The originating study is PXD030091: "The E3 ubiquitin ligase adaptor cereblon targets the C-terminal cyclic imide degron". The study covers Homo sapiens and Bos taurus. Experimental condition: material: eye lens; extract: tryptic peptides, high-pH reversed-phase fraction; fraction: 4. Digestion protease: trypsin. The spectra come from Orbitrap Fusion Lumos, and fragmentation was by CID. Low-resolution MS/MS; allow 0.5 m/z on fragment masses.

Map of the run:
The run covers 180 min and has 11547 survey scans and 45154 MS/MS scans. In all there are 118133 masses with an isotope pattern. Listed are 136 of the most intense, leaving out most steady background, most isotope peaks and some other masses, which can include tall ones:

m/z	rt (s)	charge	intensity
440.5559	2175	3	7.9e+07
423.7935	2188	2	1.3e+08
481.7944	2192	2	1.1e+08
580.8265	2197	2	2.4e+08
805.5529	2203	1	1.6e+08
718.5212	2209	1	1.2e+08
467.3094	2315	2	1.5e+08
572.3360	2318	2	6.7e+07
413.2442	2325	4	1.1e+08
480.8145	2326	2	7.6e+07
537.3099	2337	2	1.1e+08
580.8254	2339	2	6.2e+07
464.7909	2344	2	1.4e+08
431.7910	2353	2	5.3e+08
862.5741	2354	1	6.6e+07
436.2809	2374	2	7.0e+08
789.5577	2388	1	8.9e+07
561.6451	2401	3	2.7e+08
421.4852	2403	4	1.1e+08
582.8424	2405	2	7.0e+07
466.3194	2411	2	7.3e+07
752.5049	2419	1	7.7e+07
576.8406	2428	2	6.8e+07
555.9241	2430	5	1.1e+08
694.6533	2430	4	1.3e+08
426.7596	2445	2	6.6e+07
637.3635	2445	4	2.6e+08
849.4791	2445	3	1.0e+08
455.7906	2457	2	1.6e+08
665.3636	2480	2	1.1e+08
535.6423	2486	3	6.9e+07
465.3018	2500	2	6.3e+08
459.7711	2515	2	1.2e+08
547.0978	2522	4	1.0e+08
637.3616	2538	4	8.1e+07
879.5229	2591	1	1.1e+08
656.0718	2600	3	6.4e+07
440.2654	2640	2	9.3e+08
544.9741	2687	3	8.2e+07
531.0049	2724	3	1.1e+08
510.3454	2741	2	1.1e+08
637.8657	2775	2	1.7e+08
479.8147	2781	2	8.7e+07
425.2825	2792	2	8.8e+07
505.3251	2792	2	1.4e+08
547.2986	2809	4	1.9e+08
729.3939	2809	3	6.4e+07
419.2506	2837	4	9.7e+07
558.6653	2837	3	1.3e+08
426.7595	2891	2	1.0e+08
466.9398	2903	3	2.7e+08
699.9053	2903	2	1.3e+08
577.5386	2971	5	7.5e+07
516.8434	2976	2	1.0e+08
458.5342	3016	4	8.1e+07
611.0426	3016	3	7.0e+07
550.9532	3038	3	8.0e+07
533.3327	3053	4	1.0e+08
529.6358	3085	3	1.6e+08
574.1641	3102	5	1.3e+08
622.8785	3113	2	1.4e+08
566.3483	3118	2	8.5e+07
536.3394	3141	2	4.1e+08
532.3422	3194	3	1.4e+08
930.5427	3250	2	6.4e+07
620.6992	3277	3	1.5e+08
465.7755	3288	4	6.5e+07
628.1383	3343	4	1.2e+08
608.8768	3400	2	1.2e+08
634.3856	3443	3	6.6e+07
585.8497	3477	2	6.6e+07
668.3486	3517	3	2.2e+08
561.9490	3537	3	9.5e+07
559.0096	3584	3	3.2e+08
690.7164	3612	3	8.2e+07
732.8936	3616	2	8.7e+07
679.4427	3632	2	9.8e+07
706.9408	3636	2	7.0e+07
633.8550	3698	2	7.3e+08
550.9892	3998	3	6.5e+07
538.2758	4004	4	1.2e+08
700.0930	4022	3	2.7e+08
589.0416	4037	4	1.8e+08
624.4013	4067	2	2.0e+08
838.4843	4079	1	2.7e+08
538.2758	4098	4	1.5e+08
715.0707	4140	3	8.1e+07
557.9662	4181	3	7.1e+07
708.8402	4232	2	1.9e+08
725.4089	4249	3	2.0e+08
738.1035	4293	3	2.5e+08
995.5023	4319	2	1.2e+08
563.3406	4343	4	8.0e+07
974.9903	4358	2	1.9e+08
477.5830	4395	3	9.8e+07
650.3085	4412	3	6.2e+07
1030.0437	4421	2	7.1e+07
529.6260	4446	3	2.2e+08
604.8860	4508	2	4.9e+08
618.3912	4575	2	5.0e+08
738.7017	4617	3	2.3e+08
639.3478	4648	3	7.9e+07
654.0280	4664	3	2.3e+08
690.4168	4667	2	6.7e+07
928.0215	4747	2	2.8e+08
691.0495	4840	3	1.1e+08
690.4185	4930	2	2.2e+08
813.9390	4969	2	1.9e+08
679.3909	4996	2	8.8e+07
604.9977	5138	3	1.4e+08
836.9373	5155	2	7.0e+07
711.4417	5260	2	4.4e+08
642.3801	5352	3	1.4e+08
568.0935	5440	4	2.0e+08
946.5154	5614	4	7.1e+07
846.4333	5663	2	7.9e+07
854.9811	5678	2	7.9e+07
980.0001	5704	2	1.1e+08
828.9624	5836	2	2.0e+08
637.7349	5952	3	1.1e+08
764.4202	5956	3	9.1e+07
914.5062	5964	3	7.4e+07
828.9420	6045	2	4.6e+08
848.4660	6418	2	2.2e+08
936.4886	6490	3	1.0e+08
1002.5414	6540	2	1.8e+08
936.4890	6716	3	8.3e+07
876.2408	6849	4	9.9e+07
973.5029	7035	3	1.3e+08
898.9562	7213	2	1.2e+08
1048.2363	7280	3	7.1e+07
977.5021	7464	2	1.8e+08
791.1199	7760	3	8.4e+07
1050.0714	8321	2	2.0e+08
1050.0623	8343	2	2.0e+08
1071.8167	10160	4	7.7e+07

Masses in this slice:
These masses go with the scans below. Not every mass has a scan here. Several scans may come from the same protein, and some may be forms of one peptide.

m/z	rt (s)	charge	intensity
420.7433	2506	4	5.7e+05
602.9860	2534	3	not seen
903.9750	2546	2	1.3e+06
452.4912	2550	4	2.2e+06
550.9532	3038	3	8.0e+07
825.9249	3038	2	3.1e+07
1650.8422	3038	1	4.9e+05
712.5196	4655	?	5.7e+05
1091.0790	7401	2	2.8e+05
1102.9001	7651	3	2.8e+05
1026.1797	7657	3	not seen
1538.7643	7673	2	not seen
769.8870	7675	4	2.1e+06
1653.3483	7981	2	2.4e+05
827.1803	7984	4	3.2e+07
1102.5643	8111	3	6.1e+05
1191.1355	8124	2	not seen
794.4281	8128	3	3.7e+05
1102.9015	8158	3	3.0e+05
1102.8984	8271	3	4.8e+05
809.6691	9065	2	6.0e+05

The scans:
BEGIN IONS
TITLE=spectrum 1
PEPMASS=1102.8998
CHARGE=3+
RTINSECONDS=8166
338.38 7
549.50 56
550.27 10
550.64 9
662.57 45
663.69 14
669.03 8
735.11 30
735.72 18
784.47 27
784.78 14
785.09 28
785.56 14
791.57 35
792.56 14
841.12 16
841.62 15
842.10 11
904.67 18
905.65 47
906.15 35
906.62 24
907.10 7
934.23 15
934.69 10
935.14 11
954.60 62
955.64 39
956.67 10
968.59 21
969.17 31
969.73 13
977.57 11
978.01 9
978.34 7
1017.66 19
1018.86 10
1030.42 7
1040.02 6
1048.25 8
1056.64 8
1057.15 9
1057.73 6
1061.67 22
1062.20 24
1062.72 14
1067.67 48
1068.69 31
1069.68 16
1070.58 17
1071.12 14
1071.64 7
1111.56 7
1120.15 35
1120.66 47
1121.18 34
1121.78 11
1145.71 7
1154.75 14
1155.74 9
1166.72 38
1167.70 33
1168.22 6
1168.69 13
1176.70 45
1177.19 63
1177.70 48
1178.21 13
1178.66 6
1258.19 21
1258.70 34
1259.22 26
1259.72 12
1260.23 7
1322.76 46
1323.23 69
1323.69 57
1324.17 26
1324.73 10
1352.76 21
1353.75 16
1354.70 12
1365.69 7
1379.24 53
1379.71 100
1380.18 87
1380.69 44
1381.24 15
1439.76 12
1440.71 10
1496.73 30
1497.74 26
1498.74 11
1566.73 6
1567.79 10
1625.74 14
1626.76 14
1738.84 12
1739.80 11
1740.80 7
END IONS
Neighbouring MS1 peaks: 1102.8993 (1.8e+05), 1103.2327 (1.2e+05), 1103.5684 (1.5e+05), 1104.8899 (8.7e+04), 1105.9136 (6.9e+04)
Putative peptide: (tmt)-FHFNEIHSLNVLEGSWVLYELPNYR with an M+1 precursor (45%); (tmt)-FHFNEIHSLNVLEGSWVLYELPN(deam)YR (30%); (tmt)-FHFNEIHSLN(deam)VLEGSWVLYELPNYR (5%)
What each peak is for the leading candidate: y2 +YR = 338.38, y4 +PN = 549.50, y5 +L = 662.57, y6 +E = 791.57, y7 +Y = 954.60, y8 +L = 1067.67, y9 +V = 1166.72, y10 +W = 1352.76, y11 +S = 1439.76, b5 = 904.67, b6 +I = 1017.66, b7 +H = 1154.75, b10^2+ +SLN = 735.11, b11^2+ +V = 784.47, b12^2+ +L = 841.12, b13^2+ +E = 905.65, b14^2+ +G = 934.23, b16^2+ +SW = 1070.58, b17^2+ +V = 1120.15, b18^2+ +L = 1176.70, b19^2+ +Y = 1258.19, b20^2+ +E = 1322.76, b21^2+ +L = 1379.71, b24^2+ +PNY = 1566.73, b16-H2O^2+ = 1061.67, b15^2+ or y24^3+ = 977.57, y5 isotope = 663.69, y6 isotope = 792.56, y7 isotope = 955.64, b6 isotope = 1018.86, y8 isotope = 1068.69, b7 isotope = 1155.74, y9 isotope = 1167.70, y10 isotope = 1353.75, y11 isotope = 1440.71

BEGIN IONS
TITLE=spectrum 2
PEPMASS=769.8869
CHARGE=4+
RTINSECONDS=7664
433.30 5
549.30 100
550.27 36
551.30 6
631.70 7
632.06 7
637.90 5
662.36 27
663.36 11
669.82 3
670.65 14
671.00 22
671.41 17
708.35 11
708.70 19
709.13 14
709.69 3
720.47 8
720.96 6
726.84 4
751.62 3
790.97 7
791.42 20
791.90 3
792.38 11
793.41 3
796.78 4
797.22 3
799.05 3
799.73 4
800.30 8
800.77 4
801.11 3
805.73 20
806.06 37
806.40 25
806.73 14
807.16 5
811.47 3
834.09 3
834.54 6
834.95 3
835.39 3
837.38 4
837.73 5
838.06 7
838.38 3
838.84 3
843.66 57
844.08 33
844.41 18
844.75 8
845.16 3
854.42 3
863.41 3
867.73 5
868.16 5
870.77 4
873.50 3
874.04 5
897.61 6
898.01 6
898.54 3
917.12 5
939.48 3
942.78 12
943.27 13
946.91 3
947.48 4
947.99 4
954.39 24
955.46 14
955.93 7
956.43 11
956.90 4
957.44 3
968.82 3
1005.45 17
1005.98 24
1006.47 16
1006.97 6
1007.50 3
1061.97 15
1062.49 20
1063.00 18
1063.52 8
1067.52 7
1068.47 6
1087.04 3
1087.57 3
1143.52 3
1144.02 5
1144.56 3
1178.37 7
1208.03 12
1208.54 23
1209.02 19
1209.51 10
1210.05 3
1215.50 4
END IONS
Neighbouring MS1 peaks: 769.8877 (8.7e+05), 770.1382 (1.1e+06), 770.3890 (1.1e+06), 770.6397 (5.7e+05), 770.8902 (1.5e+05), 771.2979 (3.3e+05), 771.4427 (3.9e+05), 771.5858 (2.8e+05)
Putative peptide: FHFNEIHSLNVLEGSWVLYELPNYR (99%)
What each peak is: y4 = 549.30, y5 +L = 662.36, y6 +E = 791.42, y7 +Y = 954.39, y11^2+ = 720.47, b17^2+ = 1005.98, b17^3+ = 671.00, b18^2+ +L = 1062.49, b18^3+ = 708.70, b20^2+ +YE = 1208.54, b20^3+ = 806.06, b21^3+ +L = 843.66, y4 isotope = 550.27, y5 isotope = 663.36, y7 isotope = 955.46

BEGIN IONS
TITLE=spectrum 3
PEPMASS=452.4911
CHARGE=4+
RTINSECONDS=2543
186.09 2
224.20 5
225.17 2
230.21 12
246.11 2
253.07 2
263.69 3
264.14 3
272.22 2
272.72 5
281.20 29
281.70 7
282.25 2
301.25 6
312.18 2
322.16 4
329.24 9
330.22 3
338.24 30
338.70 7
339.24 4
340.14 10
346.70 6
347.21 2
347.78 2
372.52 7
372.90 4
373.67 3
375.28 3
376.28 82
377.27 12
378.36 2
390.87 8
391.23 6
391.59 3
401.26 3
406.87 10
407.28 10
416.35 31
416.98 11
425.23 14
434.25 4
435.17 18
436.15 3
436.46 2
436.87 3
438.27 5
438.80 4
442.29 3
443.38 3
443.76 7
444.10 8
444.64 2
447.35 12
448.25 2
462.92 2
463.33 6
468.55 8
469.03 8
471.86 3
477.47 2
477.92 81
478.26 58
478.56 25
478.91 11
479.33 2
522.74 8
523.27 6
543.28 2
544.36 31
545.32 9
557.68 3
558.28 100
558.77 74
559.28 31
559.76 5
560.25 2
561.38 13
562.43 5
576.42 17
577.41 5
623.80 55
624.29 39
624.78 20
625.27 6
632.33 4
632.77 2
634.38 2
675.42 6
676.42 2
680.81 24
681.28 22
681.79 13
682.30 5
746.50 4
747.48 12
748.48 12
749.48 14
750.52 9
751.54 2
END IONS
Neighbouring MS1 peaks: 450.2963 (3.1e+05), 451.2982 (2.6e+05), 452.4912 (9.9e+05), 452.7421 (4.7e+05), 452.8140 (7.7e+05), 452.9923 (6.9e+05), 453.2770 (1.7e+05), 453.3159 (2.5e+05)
Putative peptide: (tmt)-RYHDWGAMNAK(tmt) (98%)
What each peak is: y1 +K(tmt) = 376.28, y2 +A = 447.35, y3^2+ +N = 281.20, b7^2+ = 558.28, b8^2+ +M = 623.80, b8^3+ = 416.35, b9^2+ +N = 680.81, b10^3+ +A = 477.92, y3 or y8^2+ = 561.38, y1 isotope = 377.27, y2 isotope = 448.25

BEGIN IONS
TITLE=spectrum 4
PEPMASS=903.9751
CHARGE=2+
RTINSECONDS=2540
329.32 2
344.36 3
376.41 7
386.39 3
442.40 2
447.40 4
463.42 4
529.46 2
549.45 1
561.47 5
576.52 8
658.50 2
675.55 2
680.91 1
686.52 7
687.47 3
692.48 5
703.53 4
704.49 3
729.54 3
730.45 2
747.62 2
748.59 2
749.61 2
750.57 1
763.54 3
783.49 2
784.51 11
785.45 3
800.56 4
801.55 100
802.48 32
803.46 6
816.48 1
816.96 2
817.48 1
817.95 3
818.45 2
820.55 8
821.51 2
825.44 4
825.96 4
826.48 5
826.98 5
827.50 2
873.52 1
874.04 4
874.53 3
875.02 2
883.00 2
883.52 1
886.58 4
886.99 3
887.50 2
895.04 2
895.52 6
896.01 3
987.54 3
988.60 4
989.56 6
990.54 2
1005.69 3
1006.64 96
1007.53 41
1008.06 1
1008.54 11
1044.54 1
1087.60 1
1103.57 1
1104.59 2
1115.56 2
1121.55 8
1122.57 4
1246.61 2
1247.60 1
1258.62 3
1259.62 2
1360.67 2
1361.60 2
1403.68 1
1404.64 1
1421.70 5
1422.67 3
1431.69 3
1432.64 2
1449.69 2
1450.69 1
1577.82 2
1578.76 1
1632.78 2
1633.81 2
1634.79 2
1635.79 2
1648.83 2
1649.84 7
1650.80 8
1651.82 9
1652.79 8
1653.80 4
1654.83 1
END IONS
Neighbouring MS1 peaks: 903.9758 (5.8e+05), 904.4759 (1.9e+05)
Putative peptide: (tmt)-RYHDWGAMNAK(tmt) (99%)
What each peak is: y1 +K(tmt) = 376.41, y2 +A = 447.40, y3 +N = 561.47, y4 +M = 692.48, y5 +A = 763.54, y6 +G = 820.55, y7 +W = 1006.64, y9 +HD = 1258.62, y10 +Y = 1421.70, b1 +(tmt)-R = 386.39, b3 +YH = 686.52, b4 +D = 801.55, b5 +W = 987.54, b7 +GA = 1115.56, b8 +M = 1246.61, b9 +N = 1360.67, b10 +A = 1431.69, y7-H2O = 988.60, y7-NH3 = 989.56, b4-NH3 = 784.51, b3 isotope = 687.47, b4-NH3 isotope = 785.45, b4 isotope = 802.48, y6 isotope = 821.51, y7-NH3 isotope = 990.54, y7 isotope = 1007.53, b8 isotope = 1247.60, y9 isotope = 1259.62, b9 isotope = 1361.60, y10 isotope = 1422.67, b10 isotope = 1432.64

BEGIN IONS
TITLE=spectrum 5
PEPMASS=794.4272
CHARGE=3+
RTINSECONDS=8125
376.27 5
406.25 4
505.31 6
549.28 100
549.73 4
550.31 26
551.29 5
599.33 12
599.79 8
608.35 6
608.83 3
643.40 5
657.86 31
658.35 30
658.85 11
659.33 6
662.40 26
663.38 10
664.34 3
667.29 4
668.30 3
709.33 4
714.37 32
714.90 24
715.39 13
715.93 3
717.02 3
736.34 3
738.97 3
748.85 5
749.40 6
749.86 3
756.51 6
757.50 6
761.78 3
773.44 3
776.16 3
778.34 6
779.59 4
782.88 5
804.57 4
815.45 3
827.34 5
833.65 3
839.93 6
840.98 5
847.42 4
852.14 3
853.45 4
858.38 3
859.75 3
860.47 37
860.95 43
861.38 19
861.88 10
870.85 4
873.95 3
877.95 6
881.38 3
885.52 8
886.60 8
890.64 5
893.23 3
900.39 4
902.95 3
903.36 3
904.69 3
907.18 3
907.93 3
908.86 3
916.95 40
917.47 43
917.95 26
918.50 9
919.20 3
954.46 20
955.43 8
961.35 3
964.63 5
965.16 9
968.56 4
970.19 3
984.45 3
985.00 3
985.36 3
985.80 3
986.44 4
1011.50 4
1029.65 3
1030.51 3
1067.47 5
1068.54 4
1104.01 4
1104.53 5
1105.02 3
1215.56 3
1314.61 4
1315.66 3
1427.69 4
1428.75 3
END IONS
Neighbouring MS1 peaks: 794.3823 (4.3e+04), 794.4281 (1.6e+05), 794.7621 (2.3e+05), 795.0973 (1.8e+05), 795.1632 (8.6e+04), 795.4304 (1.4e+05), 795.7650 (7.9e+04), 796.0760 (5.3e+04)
Against scan 2, the neutral mass is about 695.26 Da lighter. Recurring here: scan 2's y4, y5 and y7. Moved by the same mass, divided by the ion's charge: that scan's b17^2+ to 657.86 (b10^2+ here), b18^2+ to 714.37 (b11^2+ here), b20^2+ to 860.95 (b13^2+ here).
Putative peptide: (tmt)-SLNVLEGSWVLYELPNYR (99%)
What each peak is: y4 = 549.28, y5 +L = 662.40, y7 +YE = 954.46, y8 +L = 1067.47, b4 = 643.40, b5 +L = 756.51, b6 +E = 885.52, b8 +GS = 1029.65, b9 +W = 1215.56, b10 +V = 1314.61, b10^2+ = 657.86, b11 +L = 1427.69, b11^2+ = 714.37, b13^2+ +YE = 860.95, b14^2+ +L = 917.47, y6-H2O = 773.44, b9-H2O^2+ = 599.33, y5 isotope = 663.38, y7 isotope = 955.43, y8 isotope = 1068.54, b10 isotope = 1315.66, b11 isotope = 1428.75

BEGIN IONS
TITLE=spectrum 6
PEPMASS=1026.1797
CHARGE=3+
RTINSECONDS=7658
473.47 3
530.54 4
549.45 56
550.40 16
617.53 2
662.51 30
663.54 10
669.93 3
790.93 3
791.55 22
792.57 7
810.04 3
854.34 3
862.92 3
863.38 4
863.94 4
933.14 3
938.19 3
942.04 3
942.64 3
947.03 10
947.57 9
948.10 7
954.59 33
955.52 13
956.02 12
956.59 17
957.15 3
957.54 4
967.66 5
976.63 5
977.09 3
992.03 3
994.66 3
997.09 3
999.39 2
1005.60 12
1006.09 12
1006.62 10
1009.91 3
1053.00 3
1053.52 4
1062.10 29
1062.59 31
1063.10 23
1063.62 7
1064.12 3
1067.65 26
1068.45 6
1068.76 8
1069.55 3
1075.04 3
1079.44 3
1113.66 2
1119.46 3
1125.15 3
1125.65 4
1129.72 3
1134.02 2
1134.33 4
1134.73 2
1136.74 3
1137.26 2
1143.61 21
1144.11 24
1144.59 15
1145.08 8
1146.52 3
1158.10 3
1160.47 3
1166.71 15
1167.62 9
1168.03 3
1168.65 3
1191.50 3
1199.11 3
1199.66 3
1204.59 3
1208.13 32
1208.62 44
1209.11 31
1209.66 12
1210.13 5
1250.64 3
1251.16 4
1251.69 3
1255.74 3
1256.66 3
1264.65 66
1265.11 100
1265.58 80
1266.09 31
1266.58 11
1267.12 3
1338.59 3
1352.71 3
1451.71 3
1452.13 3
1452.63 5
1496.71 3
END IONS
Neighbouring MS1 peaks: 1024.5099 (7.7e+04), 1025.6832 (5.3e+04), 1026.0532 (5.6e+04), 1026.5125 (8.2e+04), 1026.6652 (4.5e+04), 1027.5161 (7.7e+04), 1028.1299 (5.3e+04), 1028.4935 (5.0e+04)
The same neutral mass as scan 2, in a different charge state and at about the same time. Recurring here: scan 2's b17^2+, b18^2+, b20^2+, y4, y5, y6 and y7.
Putative peptide: FHFNEIHSLNVLEGSWVLYELPNYR (99%)
What each peak is: y4 = 549.45, y5 +L = 662.51, y6 +E = 791.55, y7 +Y = 954.59, y8 +L = 1067.65, y9 +V = 1166.71, y16^2+ = 976.63, b9 = 1125.65, b16^2+ = 956.02, b17^2+ +V = 1005.60, b18^2+ +L = 1062.10, b19^2+ +Y = 1143.61, b20^2+ +E = 1208.13, b21^2+ +L = 1265.11, b16-H2O^2+ = 947.03, y4 isotope = 550.40, y5 isotope = 663.54, y6 isotope = 792.57, y7 isotope = 955.52, y8 isotope = 1068.45, y9 isotope = 1167.62

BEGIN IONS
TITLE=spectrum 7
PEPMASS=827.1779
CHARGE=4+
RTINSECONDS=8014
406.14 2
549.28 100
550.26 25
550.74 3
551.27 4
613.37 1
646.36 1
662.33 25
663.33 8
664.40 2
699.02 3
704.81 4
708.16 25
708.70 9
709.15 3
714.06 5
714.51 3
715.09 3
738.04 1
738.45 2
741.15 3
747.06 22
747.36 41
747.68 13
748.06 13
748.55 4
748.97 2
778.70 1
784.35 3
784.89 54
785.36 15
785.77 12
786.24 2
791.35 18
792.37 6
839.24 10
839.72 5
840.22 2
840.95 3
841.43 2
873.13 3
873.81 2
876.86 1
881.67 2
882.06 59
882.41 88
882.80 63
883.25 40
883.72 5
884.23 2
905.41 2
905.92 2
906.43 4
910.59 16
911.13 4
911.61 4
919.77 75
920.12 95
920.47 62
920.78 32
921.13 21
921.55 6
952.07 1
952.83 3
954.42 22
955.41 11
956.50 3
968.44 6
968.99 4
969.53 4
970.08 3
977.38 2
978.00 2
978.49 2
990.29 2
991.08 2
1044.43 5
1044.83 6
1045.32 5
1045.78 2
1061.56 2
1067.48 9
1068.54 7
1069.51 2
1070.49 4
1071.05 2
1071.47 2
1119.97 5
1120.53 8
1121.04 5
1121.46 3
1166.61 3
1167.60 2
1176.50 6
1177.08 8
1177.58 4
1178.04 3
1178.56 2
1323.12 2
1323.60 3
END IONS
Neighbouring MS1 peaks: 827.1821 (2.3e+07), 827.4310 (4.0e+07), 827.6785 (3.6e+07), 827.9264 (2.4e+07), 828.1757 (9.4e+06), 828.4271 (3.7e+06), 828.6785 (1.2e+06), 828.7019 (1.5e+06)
Relative to scan 2, this peptide measures about 229.16 Da heavier. Recurring here: that scan's y4, y5, y6 and y7. Shifted by that mass, divided by the ion's charge: that scan's b17^2+ to 1120.53, b17^3+ to 747.06, b20^3+ to 882.06.
Putative peptide: (tmt)-FHFNEIHSLNVLEGSWVLYELPNYR (99%)
What each peak is: y4 = 549.28, y5 +L = 662.33, y6 +E = 791.35, y7 +Y = 954.42, y8 +L = 1067.48, y9 +V = 1166.61, y15^2+ = 919.77, y22^3+ = 882.80, b13^2+ = 905.41, b16^2+ +GSW = 1070.49, b17^2+ +V = 1120.53, b17^3+ = 747.06, b19^3+ +LY = 839.24, b20^3+ +E = 882.06, y15-H2O^2+ = 910.59, b18^3+ or b11^2+ = 784.89, y4 isotope = 550.26, y5 isotope = 663.33, y6 isotope = 792.37, y7 isotope = 955.41, y8 isotope = 1068.54, y9 isotope = 1167.60

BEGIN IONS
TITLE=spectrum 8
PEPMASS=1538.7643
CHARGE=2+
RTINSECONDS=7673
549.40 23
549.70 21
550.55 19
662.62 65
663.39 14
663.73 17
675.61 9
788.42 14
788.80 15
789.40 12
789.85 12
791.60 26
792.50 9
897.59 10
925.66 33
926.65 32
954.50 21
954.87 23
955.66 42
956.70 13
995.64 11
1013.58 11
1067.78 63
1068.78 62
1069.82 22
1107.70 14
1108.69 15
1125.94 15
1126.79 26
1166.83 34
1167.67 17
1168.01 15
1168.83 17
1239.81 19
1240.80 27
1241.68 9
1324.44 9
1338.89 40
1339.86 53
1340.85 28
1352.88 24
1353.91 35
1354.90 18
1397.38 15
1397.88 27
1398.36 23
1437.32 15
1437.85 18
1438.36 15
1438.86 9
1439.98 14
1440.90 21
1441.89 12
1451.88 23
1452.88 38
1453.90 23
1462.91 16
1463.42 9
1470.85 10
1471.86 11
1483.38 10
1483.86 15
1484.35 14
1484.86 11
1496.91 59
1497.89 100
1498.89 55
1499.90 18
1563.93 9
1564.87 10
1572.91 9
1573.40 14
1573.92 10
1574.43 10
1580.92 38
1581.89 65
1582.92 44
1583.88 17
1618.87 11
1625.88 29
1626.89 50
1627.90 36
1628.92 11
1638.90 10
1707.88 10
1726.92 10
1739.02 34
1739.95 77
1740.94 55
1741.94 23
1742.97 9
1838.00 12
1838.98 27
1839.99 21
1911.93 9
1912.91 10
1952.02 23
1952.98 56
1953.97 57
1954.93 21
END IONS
Same neutral mass as scan 6, at another charge and at about the same time. Shared peaks include that scan's y4, y5, y6, y8 and y9.
Putative peptide: FHFNEIHSLNVLEGSWVLYELPNYR (99%)
What each peak is: y4 = 549.40, y5 +L = 662.62, y6 +E = 791.60, y8 +LY = 1067.78, y9 +V = 1166.83, y10 +W = 1352.88, y11 +S = 1439.98, y12 +G = 1496.91, y13 +E = 1625.88, y14 +L = 1739.02, y15 +V = 1838.00, b5 = 675.61, b6 +I = 788.42, b7 +H = 925.66, b10 +SLN = 1239.81, b11 +V = 1338.89, b13 +LE = 1580.92, b8-NH3 = 995.64, b9-H2O = 1107.70, b9-NH3 = 1108.69, b13-NH3 = 1563.93, a7 = 897.59, b12 or b24^2+ = 1451.88, y6 isotope = 792.50, y9 isotope = 1167.67, b13-NH3 isotope = 1564.87

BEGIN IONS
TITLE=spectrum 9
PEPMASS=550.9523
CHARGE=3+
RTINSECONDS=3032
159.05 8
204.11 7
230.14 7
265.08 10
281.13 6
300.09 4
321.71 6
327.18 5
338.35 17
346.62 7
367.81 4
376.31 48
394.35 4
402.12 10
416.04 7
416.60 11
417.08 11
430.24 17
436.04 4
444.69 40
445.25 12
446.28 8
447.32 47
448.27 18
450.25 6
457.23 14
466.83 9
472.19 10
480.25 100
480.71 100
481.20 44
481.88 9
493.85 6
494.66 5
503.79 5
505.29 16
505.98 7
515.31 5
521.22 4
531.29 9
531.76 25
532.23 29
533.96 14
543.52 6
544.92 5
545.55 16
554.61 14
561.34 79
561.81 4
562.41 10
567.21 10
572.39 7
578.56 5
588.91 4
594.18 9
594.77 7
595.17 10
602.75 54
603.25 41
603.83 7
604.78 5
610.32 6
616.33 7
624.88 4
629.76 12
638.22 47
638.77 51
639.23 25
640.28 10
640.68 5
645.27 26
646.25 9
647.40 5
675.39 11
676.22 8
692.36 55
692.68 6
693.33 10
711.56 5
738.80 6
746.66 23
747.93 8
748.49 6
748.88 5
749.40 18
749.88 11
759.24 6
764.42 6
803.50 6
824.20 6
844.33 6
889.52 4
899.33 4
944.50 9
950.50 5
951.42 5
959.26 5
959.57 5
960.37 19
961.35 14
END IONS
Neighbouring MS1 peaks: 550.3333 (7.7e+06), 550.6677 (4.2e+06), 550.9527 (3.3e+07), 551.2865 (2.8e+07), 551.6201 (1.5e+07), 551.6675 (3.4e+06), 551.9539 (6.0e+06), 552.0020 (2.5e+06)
Against scan 3, this peptide measures about 156.10 Da lighter. The peaks in common include that scan's y1 and y2. Shifted by that mass, divided by the ion's charge: that scan's b7^2+ to 480.71 (b6^2+ here), b9^2+ to 602.75 (b8^2+ here).
Putative peptide: (tmt)-YHDWGAMNAK(tmt) (99%)
What each peak is: y1 +K(tmt) = 376.31, y2 +A = 447.32, y3 +N = 561.34, y4 +M = 692.36, y7^2+ +WGA = 503.79, b3 +(tmt)-YHD = 645.27, b5^2+ +WG = 444.69, b6 +A = 959.57, b6^2+ = 480.71, b8^2+ +MN = 602.75, b9^2+ +A = 638.77, y2-NH3 = 430.24, y4-NH3 = 675.39, W immonium = 159.05, y2 isotope = 448.27, b3 isotope = 646.25

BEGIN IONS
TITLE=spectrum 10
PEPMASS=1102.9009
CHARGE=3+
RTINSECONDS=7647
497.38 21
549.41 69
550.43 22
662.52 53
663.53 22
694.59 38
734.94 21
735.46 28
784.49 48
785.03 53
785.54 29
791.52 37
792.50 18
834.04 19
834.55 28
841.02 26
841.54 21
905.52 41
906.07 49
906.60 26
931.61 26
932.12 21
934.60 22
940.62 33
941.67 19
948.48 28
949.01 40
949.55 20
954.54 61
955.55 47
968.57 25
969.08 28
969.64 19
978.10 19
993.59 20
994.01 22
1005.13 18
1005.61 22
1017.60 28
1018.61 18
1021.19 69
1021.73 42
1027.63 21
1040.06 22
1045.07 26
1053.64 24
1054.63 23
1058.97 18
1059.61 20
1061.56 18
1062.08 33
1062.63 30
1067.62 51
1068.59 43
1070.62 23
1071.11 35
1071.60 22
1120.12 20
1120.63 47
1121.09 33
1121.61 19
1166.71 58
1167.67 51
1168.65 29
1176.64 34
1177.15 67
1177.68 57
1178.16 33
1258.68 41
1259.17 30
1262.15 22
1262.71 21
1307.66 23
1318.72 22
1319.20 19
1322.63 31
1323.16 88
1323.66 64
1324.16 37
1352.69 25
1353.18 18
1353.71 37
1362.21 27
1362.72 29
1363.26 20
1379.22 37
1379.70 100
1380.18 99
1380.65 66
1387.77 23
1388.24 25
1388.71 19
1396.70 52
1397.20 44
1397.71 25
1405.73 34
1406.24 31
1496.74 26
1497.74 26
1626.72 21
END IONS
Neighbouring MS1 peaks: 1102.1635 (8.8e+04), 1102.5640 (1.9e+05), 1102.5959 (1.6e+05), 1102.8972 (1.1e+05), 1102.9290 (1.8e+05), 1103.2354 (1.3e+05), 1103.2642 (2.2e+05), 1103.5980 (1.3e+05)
Relative to scan 7, the neutral mass is about 1.00 Da heavier. Recurring here: scan 7's b17^2+, y4, y5, y6, y7, y8 and y9.
Putative peptide: (tmt)-FHFN(deam)EIHSLNVLEGSWVLYELPNYR (65%); (tmt)-FHFNEIHSLN(deam)VLEGSWVLYELPNYR (15%)
What each peak is for the leading candidate: y4 = 549.41, y5 +L = 662.52, y6 +E = 791.52, y7 +Y = 954.54, y8 +L = 1067.62, y9 +V = 1166.71, y10 +W = 1352.69, y12 +GS = 1496.74, y23^2+ = 1397.20, b5 = 905.52, b10^2+ = 735.46, b11^2+ +V = 785.03, b12^2+ +L = 841.54, b13^2+ +E = 906.07, b14^2+ +G = 934.60, b15^2+ +S = 978.10, b16^2+ +W = 1071.11, b17^2+ +V = 1120.63, b18^2+ +L = 1177.15, b19^2+ +Y = 1258.68, b20^2+ +E = 1323.16, b21^2+ +L = 1379.70, b15-H2O^2+ = 969.08, y4 isotope = 550.43, y5 isotope = 663.53, y6 isotope = 792.50, y7 isotope = 955.55, y8 isotope = 1068.59, y9 isotope = 1167.67, y12 isotope = 1497.74

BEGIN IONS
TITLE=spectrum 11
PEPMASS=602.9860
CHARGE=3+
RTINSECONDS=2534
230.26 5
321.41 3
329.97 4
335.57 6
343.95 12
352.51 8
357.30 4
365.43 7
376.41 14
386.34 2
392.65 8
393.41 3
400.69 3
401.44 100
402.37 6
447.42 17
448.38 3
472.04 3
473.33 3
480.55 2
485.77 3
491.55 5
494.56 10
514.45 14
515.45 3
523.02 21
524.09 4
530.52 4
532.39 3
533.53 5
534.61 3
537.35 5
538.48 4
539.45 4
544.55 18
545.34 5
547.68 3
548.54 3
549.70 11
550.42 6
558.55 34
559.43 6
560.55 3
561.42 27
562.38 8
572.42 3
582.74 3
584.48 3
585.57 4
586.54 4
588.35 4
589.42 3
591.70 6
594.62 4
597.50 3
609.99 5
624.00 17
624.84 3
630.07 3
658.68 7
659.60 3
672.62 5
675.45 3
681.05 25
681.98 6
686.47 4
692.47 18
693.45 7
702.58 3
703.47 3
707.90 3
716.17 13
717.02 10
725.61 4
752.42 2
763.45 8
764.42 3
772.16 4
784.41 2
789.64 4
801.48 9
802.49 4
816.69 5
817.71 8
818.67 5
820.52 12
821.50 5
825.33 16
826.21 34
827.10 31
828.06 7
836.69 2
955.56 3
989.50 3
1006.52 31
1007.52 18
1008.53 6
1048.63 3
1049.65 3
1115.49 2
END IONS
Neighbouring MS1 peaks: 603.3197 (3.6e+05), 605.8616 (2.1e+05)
The same neutral mass as scan 4, in a different charge state and at about the same time. Recurring here: scan 4's b4, y1, y2, y3, y4, y5, y6 and y7.
Putative peptide: (tmt)-RYHDWGAMNAK(tmt) (99%)
What each peak is: y1 +K(tmt) = 376.41, y2 +A = 447.42, y3 +N = 561.42, y4 +M = 692.47, y5 +A = 763.45, y6 +G = 820.52, y7 +W = 1006.52, b1 +(tmt)-R = 386.34, b3 +YH = 686.47, b3^2+ = 343.95, b4 +D = 801.48, b4^2+ = 401.44, b5^2+ +W = 494.56, b6^2+ +G = 523.02, b7^2+ +A = 558.55, b8^2+ +M = 624.00, b9^2+ +N = 681.05, b10^2+ +A = 716.17, y4-NH3 = 675.45, b2-NH3 = 532.39, y2 isotope = 448.38, y3 isotope = 562.38, y4 isotope = 693.45, y5 isotope = 764.42, b4 isotope = 802.49, y6 isotope = 821.50, y7 isotope = 1007.52

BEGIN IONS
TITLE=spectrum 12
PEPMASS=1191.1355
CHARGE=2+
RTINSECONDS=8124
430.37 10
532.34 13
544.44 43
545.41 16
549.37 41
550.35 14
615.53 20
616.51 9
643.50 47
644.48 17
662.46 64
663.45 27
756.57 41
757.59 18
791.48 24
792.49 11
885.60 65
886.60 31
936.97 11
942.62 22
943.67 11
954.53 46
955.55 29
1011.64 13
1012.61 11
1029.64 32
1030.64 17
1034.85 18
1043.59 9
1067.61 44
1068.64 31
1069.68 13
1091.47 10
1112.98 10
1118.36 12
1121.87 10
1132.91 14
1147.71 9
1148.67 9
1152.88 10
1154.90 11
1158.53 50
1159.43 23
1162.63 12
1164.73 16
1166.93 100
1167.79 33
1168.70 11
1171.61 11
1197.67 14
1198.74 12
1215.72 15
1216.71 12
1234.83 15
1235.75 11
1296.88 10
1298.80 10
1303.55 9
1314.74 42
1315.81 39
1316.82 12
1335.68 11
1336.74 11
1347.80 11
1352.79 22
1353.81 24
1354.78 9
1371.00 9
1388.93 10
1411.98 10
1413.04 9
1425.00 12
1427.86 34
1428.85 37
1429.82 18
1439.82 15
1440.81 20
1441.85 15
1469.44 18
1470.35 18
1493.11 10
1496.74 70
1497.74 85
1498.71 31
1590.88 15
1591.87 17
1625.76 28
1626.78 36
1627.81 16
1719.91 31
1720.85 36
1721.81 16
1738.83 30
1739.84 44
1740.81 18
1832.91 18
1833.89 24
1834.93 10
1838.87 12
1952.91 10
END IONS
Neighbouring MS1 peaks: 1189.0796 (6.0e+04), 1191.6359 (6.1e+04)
The same neutral mass as scan 5, at another charge and at about the same time. Shared peaks include scan 5's b8, b9, b10, b11, y4, y5, y7 and y8.
Putative peptide: (tmt)-SLNVLEGSWVLYELPNYR (99%)
What each peak is: y4 = 549.37, y5 +L = 662.46, y6 +E = 791.48, y7 +Y = 954.53, y8 +L = 1067.61, y10 +WV = 1352.79, y11 +S = 1439.82, y12 +G = 1496.74, y13 +E = 1625.76, y14 +L = 1738.83, b2 +(tmt)-SL = 430.37, b3 +N = 544.44, b4 +V = 643.50, b5 +L = 756.57, b6 +E = 885.60, b7 +G = 942.62, b8 +S = 1029.64, b9 +W = 1215.72, b10 +V = 1314.74, b11 +L = 1427.86, b12 +Y = 1590.88, b13 +E = 1719.91, y4-NH3 = 532.34, y9-H2O = 1148.67, b8-H2O = 1011.64, b9-H2O = 1197.67, b10-H2O = 1296.88, a4 = 615.53, b3 isotope = 545.41, y4 isotope = 550.35, b4 isotope = 644.48, y5 isotope = 663.45, b5 isotope = 757.59, y6 isotope = 792.49, b6 isotope = 886.60, b7 isotope = 943.67, y7 isotope = 955.55, b8 isotope = 1030.64, y8 isotope = 1068.64, b9 isotope = 1216.71, b10 isotope = 1315.81, b11 isotope = 1428.85, b12 isotope = 1591.87, b13 isotope = 1720.85

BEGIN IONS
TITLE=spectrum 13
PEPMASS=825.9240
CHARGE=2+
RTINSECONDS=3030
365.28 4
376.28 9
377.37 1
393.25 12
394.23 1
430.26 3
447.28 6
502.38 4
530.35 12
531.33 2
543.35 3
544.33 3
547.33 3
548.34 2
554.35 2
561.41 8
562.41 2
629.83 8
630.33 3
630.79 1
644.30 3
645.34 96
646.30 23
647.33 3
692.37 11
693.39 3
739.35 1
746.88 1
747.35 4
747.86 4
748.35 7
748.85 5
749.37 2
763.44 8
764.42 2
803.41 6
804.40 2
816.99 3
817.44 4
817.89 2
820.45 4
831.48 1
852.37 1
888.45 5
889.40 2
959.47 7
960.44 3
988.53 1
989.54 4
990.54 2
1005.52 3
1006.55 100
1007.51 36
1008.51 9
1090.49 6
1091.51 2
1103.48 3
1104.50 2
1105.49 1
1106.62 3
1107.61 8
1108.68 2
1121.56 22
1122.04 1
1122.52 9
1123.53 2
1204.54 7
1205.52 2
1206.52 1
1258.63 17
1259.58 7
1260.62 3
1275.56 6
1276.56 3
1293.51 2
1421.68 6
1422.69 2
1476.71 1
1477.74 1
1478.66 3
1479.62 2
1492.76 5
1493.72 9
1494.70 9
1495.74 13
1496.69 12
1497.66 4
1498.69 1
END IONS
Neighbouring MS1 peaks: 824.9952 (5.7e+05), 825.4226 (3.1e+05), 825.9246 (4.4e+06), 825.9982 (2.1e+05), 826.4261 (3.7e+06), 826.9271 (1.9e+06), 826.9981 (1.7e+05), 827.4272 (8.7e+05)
Same neutral mass as scan 9, in a different charge state and at about the same time. Shared peaks include scan 9's b3, b6, y1, y2, y3 and y4.
Putative peptide: (tmt)-YHDWGAMNAK(tmt) (99%)
What each peak is: y1 +K(tmt) = 376.28, y2 +A = 447.28, y3 +N = 561.41, y4 +M = 692.37, y5 +A = 763.44, y6 +G = 820.45, y7 +W = 1006.55, y8 +D = 1121.56, y9 +H = 1258.63, b1 +(tmt)-Y = 393.25, b2 +H = 530.35, b3 +D = 645.34, b5 +WG = 888.45, b6 +A = 959.47, b7 +M = 1090.49, b8 +N = 1204.54, b9 +A = 1275.56, y2-NH3 = 430.26, y3-H2O = 543.35, y3-NH3 = 544.33, y7-NH3 = 989.54, y8-H2O = 1103.48, a1 = 365.28, a2 = 502.38, precursor-H2O^2+ = 816.99, y1 isotope = 377.37, b1 isotope = 394.23, b2 isotope = 531.33, y3 isotope = 562.41, b3 isotope = 646.30, y4 isotope = 693.39, y5 isotope = 764.42, b5 isotope = 889.40, b6 isotope = 960.44, y7-NH3 isotope = 990.54, y7 isotope = 1007.51, b7 isotope = 1091.51, b8 isotope = 1205.52, y9 isotope = 1259.58, b9 isotope = 1276.56

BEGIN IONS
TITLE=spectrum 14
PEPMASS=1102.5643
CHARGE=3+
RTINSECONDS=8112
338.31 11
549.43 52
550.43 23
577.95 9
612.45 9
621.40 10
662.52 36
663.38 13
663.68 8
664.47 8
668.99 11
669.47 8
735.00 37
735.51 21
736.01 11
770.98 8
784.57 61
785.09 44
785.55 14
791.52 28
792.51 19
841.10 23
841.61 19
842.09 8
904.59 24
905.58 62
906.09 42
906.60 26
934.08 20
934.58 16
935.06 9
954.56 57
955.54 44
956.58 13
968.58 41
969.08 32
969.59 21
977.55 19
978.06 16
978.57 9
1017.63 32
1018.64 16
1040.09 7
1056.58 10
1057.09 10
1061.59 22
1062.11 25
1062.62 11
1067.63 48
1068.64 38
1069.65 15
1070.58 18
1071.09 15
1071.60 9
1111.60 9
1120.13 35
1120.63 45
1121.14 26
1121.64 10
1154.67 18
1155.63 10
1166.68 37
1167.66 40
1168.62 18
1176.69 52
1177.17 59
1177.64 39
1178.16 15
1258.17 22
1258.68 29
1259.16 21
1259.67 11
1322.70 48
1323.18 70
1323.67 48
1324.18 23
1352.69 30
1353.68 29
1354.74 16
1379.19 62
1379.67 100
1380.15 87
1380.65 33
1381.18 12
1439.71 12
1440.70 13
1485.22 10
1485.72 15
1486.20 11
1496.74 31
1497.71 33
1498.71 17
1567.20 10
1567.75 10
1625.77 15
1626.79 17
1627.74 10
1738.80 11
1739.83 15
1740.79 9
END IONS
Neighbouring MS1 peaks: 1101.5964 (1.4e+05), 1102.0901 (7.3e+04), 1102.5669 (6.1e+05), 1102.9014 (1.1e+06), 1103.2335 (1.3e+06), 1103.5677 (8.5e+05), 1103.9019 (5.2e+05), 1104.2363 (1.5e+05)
The same neutral mass as scan 7, in a different charge state, but 2 min later. Recurring here: that scan's b16^2+, b17^2+, y4, y5, y6, y7, y8 and y9.
Putative peptide: (tmt)-FHFNEIHSLNVLEGSWVLYELPNYR (99%)
What each peak is: y2 +YR = 338.31, y4 +PN = 549.43, y5 +L = 662.52, y6 +E = 791.52, y7 +Y = 954.56, y8 +L = 1067.63, y9 +V = 1166.68, y10 +W = 1352.69, y11 +S = 1439.71, y12 +G = 1496.74, y13 +E = 1625.77, y22^2+ = 1323.67, b5 = 904.59, b6 +I = 1017.63, b7 +H = 1154.67, b7^2+ = 577.95, b8^2+ +S = 621.40, b10^2+ +LN = 735.00, b11^2+ +V = 784.57, b12^2+ +L = 841.10, b13^2+ +E = 905.58, b14^2+ +G = 934.08, b16^2+ +SW = 1070.58, b17^2+ +V = 1120.13, b18^2+ +L = 1176.69, b19^2+ +Y = 1258.17, b20^2+ +E = 1322.70, b21^2+ +L = 1379.67, b16-H2O^2+ = 1061.59, b18-H2O^2+ = 1167.66, b15^2+ or y24^3+ = 977.55, y4 isotope = 550.43, y5 isotope = 663.38, y7 isotope = 955.54, b6 isotope = 1018.64, y8 isotope = 1068.64, b7 isotope = 1155.63, y10 isotope = 1353.68, y12 isotope = 1497.71, y13 isotope = 1626.79

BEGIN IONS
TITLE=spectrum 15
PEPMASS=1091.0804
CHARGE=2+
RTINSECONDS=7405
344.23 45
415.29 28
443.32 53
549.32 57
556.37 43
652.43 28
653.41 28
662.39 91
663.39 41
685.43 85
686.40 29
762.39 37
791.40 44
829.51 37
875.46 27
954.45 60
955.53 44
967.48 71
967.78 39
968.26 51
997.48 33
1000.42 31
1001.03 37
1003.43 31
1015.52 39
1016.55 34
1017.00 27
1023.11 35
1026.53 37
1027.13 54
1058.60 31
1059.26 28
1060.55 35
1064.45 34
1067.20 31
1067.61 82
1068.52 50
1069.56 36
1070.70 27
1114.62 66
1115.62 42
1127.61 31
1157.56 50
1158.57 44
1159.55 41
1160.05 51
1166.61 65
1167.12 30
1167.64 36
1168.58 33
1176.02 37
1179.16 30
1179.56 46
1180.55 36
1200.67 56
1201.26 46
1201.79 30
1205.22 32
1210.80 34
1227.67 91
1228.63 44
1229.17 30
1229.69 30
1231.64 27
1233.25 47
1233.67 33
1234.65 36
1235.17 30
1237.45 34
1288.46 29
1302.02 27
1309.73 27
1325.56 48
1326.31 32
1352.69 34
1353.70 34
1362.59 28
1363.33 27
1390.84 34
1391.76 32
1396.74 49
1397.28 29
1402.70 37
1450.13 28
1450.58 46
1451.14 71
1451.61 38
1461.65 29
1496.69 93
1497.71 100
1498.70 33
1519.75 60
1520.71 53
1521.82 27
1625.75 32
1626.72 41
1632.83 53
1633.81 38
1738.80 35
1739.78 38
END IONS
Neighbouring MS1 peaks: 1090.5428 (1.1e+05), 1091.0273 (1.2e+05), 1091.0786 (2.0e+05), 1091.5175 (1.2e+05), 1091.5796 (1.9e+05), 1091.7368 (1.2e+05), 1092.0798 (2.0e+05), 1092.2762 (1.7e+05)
Against scan 12, the neutral mass is about 200.11 Da lighter. The peaks in common include scan 12's y5, y6, y7, y8, y10, y12, y13 and y14. Shifted by that mass: scan 12's b3 to 344.23 (b1 here), b4 to 443.32 (b2 here), b5 to 556.37 (b3 here), b6 to 685.43 (b4 here), b8 to 829.51 (b6 here).
Putative peptide: (tmt)-NVLEGSWVLYELPNYR (99%)
What each peak is: y4 = 549.32, y5 +L = 662.39, y6 +E = 791.40, y7 +Y = 954.45, y8 +L = 1067.61, y9 +V = 1166.61, y10 +W = 1352.69, y12 +GS = 1496.69, y13 +E = 1625.75, y14 +L = 1738.80, b1 +(tmt)-N = 344.23, b2 +V = 443.32, b3 +L = 556.37, b4 +E = 685.43, b6 +GS = 829.51, b7 +W = 1015.52, b8 +V = 1114.62, b9 +L = 1227.67, b10 +Y = 1390.84, b11 +E = 1519.75, b12 +L = 1632.83, a2 = 415.29, y5 isotope = 663.39, b4 isotope = 686.40, y7 isotope = 955.53, y8 isotope = 1068.52, b8 isotope = 1115.62, b9 isotope = 1228.63, y10 isotope = 1353.70, b10 isotope = 1391.76, y12 isotope = 1497.71, b11 isotope = 1520.71, y13 isotope = 1626.72, b12 isotope = 1633.81, y14 isotope = 1739.78

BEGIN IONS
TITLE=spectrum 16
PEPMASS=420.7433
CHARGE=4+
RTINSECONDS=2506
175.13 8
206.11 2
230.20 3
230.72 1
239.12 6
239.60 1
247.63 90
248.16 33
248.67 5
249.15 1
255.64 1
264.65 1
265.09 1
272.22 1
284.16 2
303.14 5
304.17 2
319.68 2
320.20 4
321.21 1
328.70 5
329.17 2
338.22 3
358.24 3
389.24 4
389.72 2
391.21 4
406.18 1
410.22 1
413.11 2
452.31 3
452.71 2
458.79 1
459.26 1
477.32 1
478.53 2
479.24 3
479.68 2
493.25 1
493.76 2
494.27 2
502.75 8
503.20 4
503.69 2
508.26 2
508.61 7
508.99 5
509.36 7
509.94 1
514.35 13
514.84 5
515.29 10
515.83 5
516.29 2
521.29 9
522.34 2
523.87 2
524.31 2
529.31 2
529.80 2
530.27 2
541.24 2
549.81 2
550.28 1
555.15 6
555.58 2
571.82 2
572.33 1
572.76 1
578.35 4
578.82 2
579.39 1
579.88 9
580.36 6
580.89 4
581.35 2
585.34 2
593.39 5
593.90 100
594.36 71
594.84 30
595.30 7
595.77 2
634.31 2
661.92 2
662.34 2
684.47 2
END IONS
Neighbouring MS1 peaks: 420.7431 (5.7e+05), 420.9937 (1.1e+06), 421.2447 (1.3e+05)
Putative peptide: (tmt)-QYLLRPGEYRR (99%)
What each peak is: y1 +R = 175.13, y3^2+ +YR = 247.63, y6^2+ +PGE = 389.24, y9^2+ +LLR = 580.36, y10^2+ +Y = 661.92, b1 +(tmt)-Q = 358.24, b2 +Y = 521.29, b5^2+ +LLR = 452.31, b8^2+ +PGE = 593.90, b2 isotope = 522.34

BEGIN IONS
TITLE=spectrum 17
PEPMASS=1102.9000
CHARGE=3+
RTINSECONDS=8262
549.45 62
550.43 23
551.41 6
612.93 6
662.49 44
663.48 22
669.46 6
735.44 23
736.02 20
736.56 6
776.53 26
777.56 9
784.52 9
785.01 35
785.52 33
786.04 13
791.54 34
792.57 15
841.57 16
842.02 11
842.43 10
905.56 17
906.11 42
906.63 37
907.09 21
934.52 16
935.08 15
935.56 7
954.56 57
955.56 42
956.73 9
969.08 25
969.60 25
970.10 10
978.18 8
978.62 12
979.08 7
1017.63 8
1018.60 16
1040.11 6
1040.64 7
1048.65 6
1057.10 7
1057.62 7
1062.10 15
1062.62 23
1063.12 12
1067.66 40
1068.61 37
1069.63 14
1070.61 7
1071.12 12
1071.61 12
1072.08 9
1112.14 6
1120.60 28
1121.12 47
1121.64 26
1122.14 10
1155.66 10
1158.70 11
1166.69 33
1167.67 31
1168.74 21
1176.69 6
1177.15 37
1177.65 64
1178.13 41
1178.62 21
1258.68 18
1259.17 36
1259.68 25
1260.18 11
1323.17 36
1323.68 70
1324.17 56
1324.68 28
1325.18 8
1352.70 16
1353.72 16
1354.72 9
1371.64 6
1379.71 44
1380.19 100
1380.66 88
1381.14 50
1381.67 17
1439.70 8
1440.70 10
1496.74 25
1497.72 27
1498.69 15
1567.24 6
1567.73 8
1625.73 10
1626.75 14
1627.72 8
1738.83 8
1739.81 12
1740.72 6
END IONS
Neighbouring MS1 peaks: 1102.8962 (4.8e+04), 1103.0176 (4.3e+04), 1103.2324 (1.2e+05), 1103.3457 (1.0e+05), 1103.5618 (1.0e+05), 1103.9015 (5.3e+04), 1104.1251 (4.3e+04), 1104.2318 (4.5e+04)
Relative to scan 7, the neutral mass is about 1.00 Da heavier. Recurring here: that scan's b17^2+, y4, y5, y6, y7, y8 and y9.
Putative peptide: (tmt)-FHFN(deam)EIHSLNVLEGSWVLYELPNYR (95%)
What each peak is: y4 = 549.45, y5 +L = 662.49, y6 +E = 791.54, y7 +Y = 954.56, y8 +L = 1067.66, y9 +V = 1166.69, y10 +W = 1352.70, y11 +S = 1439.70, y12 +G = 1496.74, b4 = 776.53, b5 +E = 905.56, b6 +I = 1018.60, b7 +H = 1155.66, b10^2+ +SLN = 735.44, b11^2+ +V = 785.01, b12^2+ +L = 841.57, b13^2+ +E = 906.11, b14^2+ +G = 934.52, b15^2+ +S = 978.18, b16^2+ +W = 1071.12, b17^2+ +V = 1120.60, b18^2+ +L = 1177.15, b19^2+ +Y = 1258.68, b20^2+ +E = 1323.17, b21^2+ +L = 1380.19, b24^2+ +PNY = 1567.24, b15-H2O^2+ = 969.08, b16-H2O^2+ = 1062.10, y4 isotope = 550.43, y5 isotope = 663.48, b4 isotope = 777.56, y6 isotope = 792.57, y7 isotope = 955.56, y9 isotope = 1167.67, y10 isotope = 1353.72, y12 isotope = 1497.72

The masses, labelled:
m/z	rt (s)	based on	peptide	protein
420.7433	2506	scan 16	(tmt)-QYLLRPGEYRR	CRYGD (or a close relative)
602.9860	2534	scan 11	(tmt)-RYHDWGAMNAK(tmt)	CRYGD
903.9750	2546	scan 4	(tmt)-RYHDWGAMNAK(tmt)	CRYGD
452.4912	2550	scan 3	(tmt)-RYHDWGAMNAK(tmt)	CRYGD
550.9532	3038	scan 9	(tmt)-YHDWGAMNAK(tmt)	CRYGD
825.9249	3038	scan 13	(tmt)-YHDWGAMNAK(tmt)	CRYGD
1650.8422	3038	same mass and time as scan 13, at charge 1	(tmt)-YHDWGAMNAK(tmt)	CRYGD
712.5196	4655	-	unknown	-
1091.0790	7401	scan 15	(tmt)-NVLEGSWVLYELPNYR	CRYGD
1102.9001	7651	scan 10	(tmt)-FHFN(deam)EIHSLNVLEGSWVLYELPNYR (site uncertain)	CRYGD
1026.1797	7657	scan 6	FHFNEIHSLNVLEGSWVLYELPNYR	CRYGD
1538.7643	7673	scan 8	FHFNEIHSLNVLEGSWVLYELPNYR	CRYGD
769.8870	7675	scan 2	FHFNEIHSLNVLEGSWVLYELPNYR	CRYGD
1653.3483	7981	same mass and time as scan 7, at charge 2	(tmt)-FHFNEIHSLNVLEGSWVLYELPNYR	CRYGD
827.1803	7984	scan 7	(tmt)-FHFNEIHSLNVLEGSWVLYELPNYR	CRYGD
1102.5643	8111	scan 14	(tmt)-FHFNEIHSLNVLEGSWVLYELPNYR	CRYGD
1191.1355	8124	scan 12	(tmt)-SLNVLEGSWVLYELPNYR	CRYGD
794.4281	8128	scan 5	(tmt)-SLNVLEGSWVLYELPNYR	CRYGD
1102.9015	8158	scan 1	(tmt)-FHFNEIHSLNVLEGSWVLYELPNYR with an M+1 precursor (only a guess)	CRYGD, if the peptide is right
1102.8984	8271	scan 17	(tmt)-FHFN(deam)EIHSLNVLEGSWVLYELPNYR	CRYGD
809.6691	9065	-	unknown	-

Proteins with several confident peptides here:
- Scans 2, 3, 4, 5, 6, 7, 8, 9, 10, 11, 12, 13, 14, 15, 16 and 17: 6 peptides of Gamma-crystallin D (CRYGD, P08209). These scans cover residues 116-140 and 143-163 of its 174 residues. 1 of the peptides could also come from a close relative. Scan 1 may belong here too.